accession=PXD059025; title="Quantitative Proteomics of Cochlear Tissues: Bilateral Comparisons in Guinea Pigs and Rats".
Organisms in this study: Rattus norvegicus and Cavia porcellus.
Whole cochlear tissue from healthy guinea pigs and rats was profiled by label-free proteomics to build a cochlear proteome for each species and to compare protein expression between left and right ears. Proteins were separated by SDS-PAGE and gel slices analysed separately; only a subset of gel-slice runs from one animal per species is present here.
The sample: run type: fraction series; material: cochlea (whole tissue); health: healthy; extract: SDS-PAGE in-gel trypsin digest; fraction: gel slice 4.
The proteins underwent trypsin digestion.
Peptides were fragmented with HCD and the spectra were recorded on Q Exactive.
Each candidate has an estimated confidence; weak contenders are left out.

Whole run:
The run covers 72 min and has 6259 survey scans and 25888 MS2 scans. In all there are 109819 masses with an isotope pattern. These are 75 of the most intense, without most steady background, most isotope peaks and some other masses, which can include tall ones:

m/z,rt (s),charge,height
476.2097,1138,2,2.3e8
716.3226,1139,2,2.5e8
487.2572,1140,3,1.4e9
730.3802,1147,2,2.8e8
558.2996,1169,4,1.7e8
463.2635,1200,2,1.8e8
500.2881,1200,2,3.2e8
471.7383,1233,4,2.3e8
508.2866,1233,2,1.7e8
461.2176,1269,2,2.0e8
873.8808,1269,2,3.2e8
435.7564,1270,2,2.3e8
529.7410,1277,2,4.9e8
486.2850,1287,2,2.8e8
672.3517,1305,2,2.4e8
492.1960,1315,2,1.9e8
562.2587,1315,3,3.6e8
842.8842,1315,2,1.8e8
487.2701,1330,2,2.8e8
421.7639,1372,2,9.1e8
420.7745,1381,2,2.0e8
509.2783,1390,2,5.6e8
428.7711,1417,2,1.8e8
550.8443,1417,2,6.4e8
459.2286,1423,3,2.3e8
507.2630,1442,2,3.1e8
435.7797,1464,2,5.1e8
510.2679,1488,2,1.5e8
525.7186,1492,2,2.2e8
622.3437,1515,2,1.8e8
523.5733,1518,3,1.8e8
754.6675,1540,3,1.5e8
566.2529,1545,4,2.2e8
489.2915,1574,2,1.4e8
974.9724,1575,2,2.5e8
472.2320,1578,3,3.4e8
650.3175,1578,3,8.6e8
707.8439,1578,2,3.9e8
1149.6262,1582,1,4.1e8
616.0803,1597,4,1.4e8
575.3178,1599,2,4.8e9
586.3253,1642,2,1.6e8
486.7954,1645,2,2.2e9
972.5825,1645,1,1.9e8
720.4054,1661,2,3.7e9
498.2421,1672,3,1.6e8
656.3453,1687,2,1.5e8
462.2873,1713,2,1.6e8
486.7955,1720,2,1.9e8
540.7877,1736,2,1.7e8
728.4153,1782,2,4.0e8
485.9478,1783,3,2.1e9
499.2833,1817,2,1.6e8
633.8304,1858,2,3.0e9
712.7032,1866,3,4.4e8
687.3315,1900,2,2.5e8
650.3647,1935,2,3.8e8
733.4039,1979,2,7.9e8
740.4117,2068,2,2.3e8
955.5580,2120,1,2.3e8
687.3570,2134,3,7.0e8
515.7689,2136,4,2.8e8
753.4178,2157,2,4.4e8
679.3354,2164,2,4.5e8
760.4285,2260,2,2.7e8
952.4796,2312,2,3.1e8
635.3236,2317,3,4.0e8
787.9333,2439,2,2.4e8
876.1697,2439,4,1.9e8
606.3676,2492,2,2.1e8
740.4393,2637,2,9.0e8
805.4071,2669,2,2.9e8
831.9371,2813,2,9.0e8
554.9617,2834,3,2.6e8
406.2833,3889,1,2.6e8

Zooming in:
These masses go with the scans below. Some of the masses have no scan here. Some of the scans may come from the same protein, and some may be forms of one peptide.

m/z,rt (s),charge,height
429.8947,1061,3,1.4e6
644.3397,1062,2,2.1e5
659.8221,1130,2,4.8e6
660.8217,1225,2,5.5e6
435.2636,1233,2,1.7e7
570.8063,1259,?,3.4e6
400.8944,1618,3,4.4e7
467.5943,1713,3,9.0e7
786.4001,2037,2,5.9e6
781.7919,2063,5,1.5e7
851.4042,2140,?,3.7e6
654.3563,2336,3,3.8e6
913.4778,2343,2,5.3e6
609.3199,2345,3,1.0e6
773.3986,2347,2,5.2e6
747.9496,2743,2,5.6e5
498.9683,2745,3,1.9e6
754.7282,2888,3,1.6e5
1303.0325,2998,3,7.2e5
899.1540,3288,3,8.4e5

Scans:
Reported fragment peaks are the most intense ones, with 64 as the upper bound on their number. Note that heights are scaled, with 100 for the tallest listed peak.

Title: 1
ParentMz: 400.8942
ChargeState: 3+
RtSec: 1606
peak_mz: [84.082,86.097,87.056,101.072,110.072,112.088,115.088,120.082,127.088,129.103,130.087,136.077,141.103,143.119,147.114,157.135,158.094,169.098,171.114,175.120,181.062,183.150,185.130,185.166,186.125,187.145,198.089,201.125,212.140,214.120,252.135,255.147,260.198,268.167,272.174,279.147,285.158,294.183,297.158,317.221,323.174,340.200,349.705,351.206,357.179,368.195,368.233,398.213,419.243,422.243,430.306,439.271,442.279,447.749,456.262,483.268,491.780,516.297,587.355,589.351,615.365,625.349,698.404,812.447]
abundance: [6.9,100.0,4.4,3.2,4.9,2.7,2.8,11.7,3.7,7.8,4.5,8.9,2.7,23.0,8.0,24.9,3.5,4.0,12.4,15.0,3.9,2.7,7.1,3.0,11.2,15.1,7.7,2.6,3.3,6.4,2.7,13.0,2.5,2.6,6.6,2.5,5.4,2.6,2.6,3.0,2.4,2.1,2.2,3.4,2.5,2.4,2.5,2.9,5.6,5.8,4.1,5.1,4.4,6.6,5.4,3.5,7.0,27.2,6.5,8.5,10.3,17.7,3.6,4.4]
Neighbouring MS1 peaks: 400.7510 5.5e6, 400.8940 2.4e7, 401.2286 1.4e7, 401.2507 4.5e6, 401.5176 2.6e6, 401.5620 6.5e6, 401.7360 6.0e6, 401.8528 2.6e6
Marked peaks:
immonium L/I: 86.097
a2: 101.072
immonium R-NH3: 112.088
y1-NH3: 158.094
y1: 175.120
b4-H2O: 279.147
b4: 297.158
y3: 419.243
y4: 516.297
Potential peptides:
#1 GAAPPPPPPMIR (prob. 40%)
Source protein: WAS/WASL interacting protein family, member 2 (Wipf2, D3ZUD3), if the peptide is right

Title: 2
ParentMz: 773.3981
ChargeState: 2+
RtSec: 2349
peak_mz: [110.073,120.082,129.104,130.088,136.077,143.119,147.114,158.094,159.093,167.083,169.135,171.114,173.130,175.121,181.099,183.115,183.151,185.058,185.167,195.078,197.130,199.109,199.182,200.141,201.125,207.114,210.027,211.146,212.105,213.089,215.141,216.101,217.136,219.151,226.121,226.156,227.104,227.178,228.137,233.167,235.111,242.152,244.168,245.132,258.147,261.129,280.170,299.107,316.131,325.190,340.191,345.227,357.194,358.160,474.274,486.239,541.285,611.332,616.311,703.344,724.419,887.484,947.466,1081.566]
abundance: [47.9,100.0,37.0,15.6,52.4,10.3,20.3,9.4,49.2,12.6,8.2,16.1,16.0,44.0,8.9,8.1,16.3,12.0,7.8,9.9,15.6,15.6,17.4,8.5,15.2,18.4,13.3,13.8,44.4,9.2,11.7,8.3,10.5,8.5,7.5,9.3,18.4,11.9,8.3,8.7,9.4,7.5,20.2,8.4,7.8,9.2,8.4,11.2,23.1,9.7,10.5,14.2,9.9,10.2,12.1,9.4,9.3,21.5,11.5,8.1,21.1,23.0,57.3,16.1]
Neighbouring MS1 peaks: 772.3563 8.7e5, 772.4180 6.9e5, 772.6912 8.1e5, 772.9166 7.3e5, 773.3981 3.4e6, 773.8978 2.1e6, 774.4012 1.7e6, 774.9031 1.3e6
Marked peaks:
immonium F: 120.082
a2: 143.119
y1-NH3: 158.094
immonium W: 159.093
b2: 171.114
y1: 175.121
internal-ELP: 340.191
b3: 357.194
b4: 486.239
y5: 616.311
y6: 703.344
y8: 947.466
Potential peptides:
#1 GIWELPFSPENTR (prob. 99%)
Source protein: Corticosteroid-binding globulin (Serpina6, P31211)

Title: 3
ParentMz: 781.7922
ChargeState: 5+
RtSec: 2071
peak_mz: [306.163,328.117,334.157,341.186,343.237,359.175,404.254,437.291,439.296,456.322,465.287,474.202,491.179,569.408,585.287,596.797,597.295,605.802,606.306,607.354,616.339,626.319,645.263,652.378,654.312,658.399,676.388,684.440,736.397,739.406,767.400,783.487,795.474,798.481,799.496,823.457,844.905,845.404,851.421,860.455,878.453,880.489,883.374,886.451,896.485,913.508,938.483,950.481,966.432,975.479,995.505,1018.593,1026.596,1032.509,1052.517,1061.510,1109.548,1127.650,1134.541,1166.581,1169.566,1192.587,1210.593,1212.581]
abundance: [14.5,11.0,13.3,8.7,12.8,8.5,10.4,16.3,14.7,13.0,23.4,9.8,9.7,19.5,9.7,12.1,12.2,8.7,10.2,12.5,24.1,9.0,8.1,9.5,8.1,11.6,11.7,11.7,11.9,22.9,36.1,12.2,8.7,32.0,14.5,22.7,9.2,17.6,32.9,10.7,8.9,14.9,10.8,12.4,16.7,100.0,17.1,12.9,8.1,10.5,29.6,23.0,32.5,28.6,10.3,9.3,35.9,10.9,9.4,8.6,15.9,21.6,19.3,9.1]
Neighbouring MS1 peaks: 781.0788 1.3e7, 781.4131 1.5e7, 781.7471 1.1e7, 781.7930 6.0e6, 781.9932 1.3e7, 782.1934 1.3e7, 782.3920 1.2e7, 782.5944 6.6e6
Marked peaks: nothing assigned
Potential peptides: unassigned

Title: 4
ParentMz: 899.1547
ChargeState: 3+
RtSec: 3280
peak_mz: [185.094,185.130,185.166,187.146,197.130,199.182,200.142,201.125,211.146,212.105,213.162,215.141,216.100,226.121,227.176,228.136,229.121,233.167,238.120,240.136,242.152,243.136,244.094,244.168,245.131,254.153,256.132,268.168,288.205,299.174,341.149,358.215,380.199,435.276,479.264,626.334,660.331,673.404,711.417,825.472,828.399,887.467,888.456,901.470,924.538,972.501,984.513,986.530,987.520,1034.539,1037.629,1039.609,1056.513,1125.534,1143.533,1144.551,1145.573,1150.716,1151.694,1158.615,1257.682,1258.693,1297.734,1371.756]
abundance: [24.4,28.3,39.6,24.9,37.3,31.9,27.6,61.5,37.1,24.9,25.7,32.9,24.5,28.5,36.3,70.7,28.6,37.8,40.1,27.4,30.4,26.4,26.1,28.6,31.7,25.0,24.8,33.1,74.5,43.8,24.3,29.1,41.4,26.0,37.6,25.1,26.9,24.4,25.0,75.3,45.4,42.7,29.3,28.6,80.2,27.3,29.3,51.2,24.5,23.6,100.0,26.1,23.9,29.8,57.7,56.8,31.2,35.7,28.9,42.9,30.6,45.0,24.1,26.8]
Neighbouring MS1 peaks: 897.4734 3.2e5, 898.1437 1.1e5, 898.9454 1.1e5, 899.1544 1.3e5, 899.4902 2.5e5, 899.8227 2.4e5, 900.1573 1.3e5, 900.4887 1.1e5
Marked peaks:
a2: 215.141
internal-SPA-H2O: 238.120
b4++: 240.136
b2: 243.136
internal-SPA: 256.132
y2: 288.205
b3: 380.199
y3: 435.276
b4: 479.264
b5: 626.334
y5: 711.417
y6: 825.472
b7: 828.399
y7: 924.538
b18-NH3++: 984.513
y8: 1037.629
b9: 1056.513
b10-H2O: 1125.534
b10: 1143.533
y9: 1150.716
y20++: 1158.615
Potential peptides:
#1 IEHVFSDLDSPASFILVNYIFLR (prob. 99%)
Source protein: Corticosteroid-binding globulin (Serpina6, P31211)

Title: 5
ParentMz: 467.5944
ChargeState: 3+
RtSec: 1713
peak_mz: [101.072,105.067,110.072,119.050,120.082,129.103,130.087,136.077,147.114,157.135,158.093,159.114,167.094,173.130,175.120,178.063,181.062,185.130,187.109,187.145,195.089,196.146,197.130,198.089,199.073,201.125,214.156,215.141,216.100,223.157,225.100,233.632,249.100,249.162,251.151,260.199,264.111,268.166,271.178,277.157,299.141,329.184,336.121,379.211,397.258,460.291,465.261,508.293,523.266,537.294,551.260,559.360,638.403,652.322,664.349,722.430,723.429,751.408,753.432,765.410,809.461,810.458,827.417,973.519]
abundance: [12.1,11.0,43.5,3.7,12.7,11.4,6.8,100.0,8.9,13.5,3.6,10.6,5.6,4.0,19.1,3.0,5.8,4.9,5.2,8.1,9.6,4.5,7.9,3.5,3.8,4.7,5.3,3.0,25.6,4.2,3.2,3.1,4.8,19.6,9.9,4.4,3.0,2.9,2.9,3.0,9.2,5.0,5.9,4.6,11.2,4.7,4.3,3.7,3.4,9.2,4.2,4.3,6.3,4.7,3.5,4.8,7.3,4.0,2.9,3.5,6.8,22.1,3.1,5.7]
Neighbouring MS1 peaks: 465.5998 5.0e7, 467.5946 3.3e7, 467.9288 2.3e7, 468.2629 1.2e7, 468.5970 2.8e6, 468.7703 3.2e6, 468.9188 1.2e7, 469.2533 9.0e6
Marked peaks:
immonium Q: 101.072
immonium H: 110.072
y1-H2O: 129.103
y1-NH3: 130.087
immonium Y: 136.077
y1: 147.114
a2: 159.114
b2: 187.109
internal-SQ-H2O: 198.089
internal-SQ: 216.100
internal-HL-CO: 223.157
internal-LY-CO: 249.162
internal-HL: 251.151
y2: 260.199
internal-LY: 277.157
internal-SQL: 329.184
internal-YGD: 336.121
internal-LQH: 379.211
y3: 397.258
y4-NH3: 508.293
y5: 638.403
y6: 753.432
y7: 810.458
y8: 973.519
Potential peptides:
#1 VSQLYGDLQHLK (prob. 99%)
Source protein: Succinate dehydrogenase [ubiquinone] flavoprotein subunit, mitochondrial (Sdha, Q920L2)

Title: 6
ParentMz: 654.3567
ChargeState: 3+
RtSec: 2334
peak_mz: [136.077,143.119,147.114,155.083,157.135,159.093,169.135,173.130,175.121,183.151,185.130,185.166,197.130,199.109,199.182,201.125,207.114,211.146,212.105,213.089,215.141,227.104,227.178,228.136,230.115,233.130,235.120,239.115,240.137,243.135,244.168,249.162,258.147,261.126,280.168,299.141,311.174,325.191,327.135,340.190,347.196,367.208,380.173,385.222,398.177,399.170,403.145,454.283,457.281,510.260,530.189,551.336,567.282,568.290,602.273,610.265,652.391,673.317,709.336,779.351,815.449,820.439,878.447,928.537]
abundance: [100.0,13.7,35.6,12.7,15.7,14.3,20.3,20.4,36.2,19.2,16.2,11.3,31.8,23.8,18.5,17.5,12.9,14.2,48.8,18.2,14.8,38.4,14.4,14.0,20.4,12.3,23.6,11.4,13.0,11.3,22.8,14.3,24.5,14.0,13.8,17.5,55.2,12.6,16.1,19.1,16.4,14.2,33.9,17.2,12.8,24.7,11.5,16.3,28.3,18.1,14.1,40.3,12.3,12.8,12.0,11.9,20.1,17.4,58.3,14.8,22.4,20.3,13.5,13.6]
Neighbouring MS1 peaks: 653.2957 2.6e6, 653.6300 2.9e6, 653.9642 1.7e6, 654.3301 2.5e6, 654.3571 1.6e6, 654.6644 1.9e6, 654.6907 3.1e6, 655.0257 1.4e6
Marked peaks: nothing assigned
Potential peptides: unidentified

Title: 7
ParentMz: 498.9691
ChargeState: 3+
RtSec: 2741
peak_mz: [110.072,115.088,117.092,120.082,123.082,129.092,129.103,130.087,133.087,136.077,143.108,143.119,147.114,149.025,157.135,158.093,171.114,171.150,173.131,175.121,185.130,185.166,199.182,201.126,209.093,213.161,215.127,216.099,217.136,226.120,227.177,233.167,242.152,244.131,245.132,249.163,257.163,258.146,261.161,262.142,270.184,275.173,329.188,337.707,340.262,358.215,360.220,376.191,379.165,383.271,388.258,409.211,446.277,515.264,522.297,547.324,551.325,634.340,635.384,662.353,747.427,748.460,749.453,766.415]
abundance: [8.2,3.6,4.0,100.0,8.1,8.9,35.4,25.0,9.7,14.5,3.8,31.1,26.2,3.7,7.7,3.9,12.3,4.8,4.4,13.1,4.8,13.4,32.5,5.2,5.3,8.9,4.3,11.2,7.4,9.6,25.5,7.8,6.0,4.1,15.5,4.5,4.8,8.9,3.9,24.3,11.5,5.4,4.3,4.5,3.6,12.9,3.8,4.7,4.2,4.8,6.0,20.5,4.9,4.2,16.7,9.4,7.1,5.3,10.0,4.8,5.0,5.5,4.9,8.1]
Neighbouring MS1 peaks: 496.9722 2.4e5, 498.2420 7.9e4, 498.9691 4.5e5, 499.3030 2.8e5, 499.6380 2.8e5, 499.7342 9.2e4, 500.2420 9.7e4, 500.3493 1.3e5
Marked peaks:
immonium F: 120.082
y1-H2O: 129.103
y1-NH3: 130.087
y1: 147.114
y2-H2O: 244.131
y2: 262.142
internal-ILL: 340.262
internal-PFI: 358.215
internal-LFD: 376.191
y3: 409.211
y4: 522.297
b5: 634.340
y5: 635.384
b6: 747.427
y6: 748.460
Potential peptides:
#1 FNKPFILLLFDK (prob. 99%)
Source protein: Corticosteroid-binding globulin (Serpina6, P31211)

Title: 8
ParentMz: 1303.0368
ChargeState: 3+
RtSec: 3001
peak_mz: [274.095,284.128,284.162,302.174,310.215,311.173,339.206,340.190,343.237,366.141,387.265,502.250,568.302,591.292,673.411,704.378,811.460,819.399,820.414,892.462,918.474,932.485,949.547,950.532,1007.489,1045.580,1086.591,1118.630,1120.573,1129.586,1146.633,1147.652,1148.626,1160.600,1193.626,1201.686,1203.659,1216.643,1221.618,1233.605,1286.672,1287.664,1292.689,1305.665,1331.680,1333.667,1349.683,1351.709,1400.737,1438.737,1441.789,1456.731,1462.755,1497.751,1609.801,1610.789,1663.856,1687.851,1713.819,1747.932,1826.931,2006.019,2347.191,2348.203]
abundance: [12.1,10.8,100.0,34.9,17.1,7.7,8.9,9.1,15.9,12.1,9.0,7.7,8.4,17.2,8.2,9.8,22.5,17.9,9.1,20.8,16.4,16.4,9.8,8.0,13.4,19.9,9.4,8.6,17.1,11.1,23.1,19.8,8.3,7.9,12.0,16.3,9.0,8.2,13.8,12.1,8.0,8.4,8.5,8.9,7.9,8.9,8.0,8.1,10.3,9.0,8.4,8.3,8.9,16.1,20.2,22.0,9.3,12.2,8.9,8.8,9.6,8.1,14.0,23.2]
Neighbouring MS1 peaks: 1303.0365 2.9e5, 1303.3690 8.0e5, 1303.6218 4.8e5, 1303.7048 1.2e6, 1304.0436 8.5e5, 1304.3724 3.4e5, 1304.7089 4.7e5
Marked peaks:
b3-H2O: 284.162
b3: 302.174
internal-IPV: 310.215
internal-NPV: 311.173
y3: 343.237
y8: 892.462
y9: 1007.489
y10: 1120.573
y11: 1221.618
y12-H2O: 1331.680
y12: 1349.683
b27-H2O++: 1441.789
y21: 2347.191
y21 13C: 2348.203
Potential peptides:
#1 STLIPVLSSVQNLAHPPEVVLTDFQTLDGSQYNPVK (prob. 60%)
Source protein: Bifunctional coenzyme A synthase (Coasy, Q5XIA5), if the peptide is right

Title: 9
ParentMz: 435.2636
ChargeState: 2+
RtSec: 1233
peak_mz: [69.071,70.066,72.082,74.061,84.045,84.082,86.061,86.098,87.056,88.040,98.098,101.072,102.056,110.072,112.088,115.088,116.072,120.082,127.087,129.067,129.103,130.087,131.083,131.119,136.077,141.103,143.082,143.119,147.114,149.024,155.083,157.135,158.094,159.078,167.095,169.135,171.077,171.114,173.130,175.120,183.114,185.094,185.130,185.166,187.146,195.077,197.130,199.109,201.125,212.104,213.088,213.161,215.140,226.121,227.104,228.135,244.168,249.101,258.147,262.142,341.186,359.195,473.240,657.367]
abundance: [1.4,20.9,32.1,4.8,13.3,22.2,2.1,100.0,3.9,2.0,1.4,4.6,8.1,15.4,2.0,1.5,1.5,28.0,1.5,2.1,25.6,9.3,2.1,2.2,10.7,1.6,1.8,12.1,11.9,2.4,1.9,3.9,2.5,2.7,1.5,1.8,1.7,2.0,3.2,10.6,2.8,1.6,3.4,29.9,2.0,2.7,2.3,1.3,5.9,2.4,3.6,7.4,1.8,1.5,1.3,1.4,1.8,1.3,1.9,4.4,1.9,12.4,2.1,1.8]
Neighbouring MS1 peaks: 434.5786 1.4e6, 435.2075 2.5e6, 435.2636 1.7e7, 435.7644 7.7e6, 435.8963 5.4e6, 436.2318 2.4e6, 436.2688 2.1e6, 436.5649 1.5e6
Marked peaks:
immonium P: 70.066
immonium V: 72.082
immonium K-NH3: 84.082
immonium L/I: 86.098
immonium N: 87.056
immonium D: 88.040
y1-H2O: 129.103
y1-NH3: 130.087
internal-VA-CO: 143.119
y1: 147.114
internal-AL-CO: 157.135
internal-VA: 171.114
internal-PD-CO: 185.094
internal-AL: 185.130
a2: 185.166
internal-NP: 212.104
internal-PD: 213.088
b2: 213.161
internal-LN: 228.135
y2: 262.142
y3-H2O: 341.186
y3: 359.195
y4: 473.240
y6: 657.367
Potential peptides:
#1 LVALNPDK (prob. 98%)
Source protein: Corticosteroid-binding globulin (Serpina6, P31211)

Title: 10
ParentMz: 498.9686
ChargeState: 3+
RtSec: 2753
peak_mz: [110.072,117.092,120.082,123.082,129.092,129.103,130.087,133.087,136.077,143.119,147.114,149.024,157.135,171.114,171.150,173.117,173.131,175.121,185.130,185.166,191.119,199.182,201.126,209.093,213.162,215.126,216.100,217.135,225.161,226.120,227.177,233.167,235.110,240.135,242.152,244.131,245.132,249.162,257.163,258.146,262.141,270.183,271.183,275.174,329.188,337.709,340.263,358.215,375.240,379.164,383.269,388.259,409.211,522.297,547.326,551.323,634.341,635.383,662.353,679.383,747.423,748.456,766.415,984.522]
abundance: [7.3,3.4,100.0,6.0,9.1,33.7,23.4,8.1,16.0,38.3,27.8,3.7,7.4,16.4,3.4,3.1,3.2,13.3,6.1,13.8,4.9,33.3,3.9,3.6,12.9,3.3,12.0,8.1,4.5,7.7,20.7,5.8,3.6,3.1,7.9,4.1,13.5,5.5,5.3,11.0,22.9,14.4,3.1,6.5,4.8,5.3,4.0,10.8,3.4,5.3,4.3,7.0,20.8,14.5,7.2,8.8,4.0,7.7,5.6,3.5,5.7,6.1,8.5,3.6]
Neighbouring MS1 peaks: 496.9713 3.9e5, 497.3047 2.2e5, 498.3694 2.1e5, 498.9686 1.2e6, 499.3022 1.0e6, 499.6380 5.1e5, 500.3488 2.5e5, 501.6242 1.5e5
The same precursor as scan 7 and at about the same time. Recurring here: that scan's b5, b6, y1, y2, y3, y4 and y5.
Marked peaks:
immonium F: 120.082
y1-H2O: 129.103
y1-NH3: 130.087
y1: 147.114
y2-H2O: 244.131
y2: 262.141
internal-ILL: 340.263
internal-PFI: 358.215
y3: 409.211
y4: 522.297
b5: 634.341
y5: 635.383
b6: 747.423
Potential peptides:
#1 FNKPFILLLFDK (prob. 99%)
Source protein: Corticosteroid-binding globulin (Serpina6, P31211)

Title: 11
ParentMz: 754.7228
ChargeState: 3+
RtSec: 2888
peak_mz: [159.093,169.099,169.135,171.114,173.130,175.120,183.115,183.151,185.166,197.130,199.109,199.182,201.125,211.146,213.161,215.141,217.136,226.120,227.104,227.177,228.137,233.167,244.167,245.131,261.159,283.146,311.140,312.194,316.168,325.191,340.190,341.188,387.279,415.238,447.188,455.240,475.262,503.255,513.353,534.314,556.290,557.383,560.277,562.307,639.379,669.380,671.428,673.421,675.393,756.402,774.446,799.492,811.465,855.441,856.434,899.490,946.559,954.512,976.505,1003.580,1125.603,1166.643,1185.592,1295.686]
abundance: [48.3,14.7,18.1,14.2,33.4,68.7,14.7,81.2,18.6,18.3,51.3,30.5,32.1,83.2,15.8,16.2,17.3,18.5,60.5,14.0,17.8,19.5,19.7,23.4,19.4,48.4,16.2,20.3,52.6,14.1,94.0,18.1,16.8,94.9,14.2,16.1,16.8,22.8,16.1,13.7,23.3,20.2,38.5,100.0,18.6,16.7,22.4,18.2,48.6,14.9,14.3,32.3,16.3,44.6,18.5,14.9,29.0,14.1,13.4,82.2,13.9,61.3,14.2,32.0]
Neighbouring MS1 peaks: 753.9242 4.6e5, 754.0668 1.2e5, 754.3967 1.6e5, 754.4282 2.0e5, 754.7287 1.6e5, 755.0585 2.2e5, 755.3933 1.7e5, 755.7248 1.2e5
Marked peaks: nothing assigned
Potential peptides: no peptide assigned

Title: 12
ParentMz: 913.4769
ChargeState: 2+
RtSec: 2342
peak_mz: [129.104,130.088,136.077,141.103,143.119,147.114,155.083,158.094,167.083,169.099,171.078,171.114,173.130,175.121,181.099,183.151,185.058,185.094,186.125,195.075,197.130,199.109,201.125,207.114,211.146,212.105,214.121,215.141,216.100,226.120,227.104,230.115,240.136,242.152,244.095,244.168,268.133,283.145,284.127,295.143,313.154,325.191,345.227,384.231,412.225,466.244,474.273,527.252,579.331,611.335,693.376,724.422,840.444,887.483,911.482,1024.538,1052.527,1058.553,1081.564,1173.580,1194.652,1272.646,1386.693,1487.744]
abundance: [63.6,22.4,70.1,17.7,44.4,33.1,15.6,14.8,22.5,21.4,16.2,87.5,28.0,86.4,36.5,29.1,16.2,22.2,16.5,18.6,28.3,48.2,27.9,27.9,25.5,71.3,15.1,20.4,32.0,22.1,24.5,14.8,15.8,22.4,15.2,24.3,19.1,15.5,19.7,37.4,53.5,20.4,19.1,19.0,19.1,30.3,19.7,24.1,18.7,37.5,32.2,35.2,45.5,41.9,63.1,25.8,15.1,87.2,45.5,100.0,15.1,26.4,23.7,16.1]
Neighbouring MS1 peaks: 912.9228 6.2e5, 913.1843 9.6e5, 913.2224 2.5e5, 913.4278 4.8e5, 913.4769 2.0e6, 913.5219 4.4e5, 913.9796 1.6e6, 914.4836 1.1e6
Marked peaks:
immonium Y: 136.077
a2: 143.119
y1-NH3: 158.094
b2: 171.114
y1: 175.121
b3: 242.152
internal-PTN-H2O: 295.143
internal-PTN: 313.154
internal-PTNV: 412.225
y3: 466.244
internal-PTNVD: 527.252
y4: 579.331
y5: 693.376
y6: 840.444
y7: 911.482
y8: 1058.553
y9: 1173.580
y10: 1272.646
y11: 1386.693
y12: 1487.744
Potential peptides:
#1 GLAPTNVDFAFNLYQR (prob. 99%)
Source protein: Corticosteroid-binding globulin (Serpina6, P31211)

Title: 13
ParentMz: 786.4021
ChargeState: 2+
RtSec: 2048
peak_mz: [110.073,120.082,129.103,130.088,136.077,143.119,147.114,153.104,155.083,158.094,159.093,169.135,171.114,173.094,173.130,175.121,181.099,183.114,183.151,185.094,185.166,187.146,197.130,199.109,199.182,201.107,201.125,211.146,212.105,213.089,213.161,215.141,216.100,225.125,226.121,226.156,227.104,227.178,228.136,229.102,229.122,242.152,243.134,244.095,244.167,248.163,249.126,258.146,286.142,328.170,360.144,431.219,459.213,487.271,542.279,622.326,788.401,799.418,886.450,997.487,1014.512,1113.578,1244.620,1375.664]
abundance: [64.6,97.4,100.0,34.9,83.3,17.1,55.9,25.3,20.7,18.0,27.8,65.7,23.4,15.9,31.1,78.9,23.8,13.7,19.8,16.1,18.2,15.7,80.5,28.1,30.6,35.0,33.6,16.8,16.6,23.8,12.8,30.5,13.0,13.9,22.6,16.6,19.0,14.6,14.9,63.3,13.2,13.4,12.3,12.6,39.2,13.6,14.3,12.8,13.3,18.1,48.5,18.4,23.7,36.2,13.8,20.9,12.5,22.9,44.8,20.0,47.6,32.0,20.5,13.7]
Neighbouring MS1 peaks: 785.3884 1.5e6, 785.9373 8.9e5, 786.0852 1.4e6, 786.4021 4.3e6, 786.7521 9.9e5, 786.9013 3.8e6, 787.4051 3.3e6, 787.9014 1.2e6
Marked peaks:
immonium F: 120.082
immonium Y: 136.077
y1-NH3: 158.094
a2: 169.135
y1: 175.121
b2: 197.130
internal-GSI: 258.146
b3: 328.170
internal-PMM: 360.144
a4: 431.219
b4: 459.213
y4: 542.279
y7: 799.418
y8: 886.450
y9-NH3: 997.487
y9: 1014.512
y10: 1113.578
y11: 1244.620
y12: 1375.664
Potential peptides:
#1 VPMMVQSGSIGYFR (prob. 99%)
Source protein: Corticosteroid-binding globulin (Serpina6, P31211)

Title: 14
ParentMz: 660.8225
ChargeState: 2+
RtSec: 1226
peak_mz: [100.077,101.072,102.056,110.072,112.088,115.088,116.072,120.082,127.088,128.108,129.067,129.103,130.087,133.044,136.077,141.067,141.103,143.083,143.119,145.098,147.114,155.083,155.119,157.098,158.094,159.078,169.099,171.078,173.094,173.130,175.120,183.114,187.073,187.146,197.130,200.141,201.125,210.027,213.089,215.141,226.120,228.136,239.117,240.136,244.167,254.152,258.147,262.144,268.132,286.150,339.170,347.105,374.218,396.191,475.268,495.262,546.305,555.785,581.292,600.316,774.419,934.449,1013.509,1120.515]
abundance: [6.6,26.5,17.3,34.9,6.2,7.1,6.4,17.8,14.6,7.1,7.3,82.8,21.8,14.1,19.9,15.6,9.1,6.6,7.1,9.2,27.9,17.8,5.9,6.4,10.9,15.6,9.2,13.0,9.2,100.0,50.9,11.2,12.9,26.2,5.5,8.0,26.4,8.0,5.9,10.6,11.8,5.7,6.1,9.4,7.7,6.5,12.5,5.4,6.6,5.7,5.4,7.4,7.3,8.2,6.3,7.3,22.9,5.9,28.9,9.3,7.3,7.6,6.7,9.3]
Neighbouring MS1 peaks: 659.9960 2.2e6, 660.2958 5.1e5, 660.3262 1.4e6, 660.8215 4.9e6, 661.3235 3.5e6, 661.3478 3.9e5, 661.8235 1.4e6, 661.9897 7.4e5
Marked peaks:
immonium Q: 101.072
immonium E: 102.056
immonium R-NH3: 112.088
immonium C(cam): 133.044
y1-NH3: 158.094
a2: 173.130
y1: 175.120
b2-H2O: 183.114
b2: 201.125
b3-H2O: 240.136
b3: 258.147
y2-NH3: 286.150
internal-GEC(cam): 347.105
y3: 374.218
y4: 475.268
y5: 546.305
y7: 774.419
y8: 934.449
y10: 1120.515
Potential peptides:
#1 TVGEC(cam)LDATAQR (prob. 99%)
Source protein: Medium-chain acyl-CoA ligase ACSF2, mitochondrial (Acsf2, Q499N5)

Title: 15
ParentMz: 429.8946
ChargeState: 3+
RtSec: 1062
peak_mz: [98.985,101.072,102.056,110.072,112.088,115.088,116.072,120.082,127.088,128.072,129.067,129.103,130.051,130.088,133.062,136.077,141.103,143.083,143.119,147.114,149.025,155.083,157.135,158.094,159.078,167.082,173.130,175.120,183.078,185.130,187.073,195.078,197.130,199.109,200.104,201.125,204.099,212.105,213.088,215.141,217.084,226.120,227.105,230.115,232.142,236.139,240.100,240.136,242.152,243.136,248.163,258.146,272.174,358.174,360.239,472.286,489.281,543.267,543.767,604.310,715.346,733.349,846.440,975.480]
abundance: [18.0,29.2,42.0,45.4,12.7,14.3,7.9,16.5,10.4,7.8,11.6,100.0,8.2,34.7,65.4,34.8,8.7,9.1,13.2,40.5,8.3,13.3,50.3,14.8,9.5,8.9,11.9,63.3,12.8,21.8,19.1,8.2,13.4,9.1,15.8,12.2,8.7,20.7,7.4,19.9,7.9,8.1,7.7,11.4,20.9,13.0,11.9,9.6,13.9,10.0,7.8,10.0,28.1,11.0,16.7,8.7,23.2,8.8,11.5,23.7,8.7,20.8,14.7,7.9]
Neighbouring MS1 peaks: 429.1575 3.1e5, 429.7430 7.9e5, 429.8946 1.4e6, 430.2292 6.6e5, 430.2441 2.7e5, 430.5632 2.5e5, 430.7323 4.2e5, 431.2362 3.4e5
Marked peaks:
immonium Q: 101.072
immonium E: 102.056
immonium R-NH3: 112.088
a2: 157.135
y1-NH3: 158.094
y1: 175.120
b2: 185.130
y2: 232.142
y4-H2O++: 236.139
y6-H2O++: 358.174
y3: 360.239
y4: 489.281
y9-H2O++: 543.267
y9-H2O++ 13C: 543.767
y5: 604.310
y6-H2O: 715.346
y6: 733.349
y7: 846.440
y8: 975.480
Potential peptides:
#1 LAQELEDEKGR (prob. 99%)
Source protein: Phosphoacetylglucosamine mutase (Pgm3, A6I1U8)

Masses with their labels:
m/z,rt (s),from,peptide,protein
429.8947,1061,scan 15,LAQELEDEKGR,Pgm3
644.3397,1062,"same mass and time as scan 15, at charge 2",LAQELEDEKGR,Pgm3
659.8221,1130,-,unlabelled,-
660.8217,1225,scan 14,TVGEC(cam)LDATAQR,Acsf2
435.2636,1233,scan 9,LVALNPDK,Serpina6
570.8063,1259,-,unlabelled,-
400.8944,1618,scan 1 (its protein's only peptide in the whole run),GAAPPPPPPMIR (only a guess),"Wipf2, if the peptide is right (rests on one peptide)"
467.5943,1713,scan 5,VSQLYGDLQHLK,Sdha
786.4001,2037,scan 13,VPMMVQSGSIGYFR,Serpina6
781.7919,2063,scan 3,unlabelled,-
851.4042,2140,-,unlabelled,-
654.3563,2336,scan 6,unlabelled,-
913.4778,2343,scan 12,GLAPTNVDFAFNLYQR,Serpina6
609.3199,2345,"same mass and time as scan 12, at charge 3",GLAPTNVDFAFNLYQR,Serpina6
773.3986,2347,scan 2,GIWELPFSPENTR,Serpina6
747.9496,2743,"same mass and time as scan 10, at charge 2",FNKPFILLLFDK,Serpina6
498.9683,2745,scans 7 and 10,FNKPFILLLFDK,Serpina6
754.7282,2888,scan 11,unlabelled,-
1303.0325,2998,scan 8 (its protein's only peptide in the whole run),STLIPVLSSVQNLAHPPEVVLTDFQTLDGSQYNPVK (uncertain),"Coasy, if the peptide is right (rests on one peptide)"
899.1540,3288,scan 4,IEHVFSDLDSPASFILVNYIFLR,Serpina6

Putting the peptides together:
- Scans 2, 4, 7, 9, 10, 12 and 13: 6 peptides of Corticosteroid-binding globulin (Serpina6, P31211). These scans cover residues 33-56, 174-209, 223-236 and 370-381 of its 396 residues.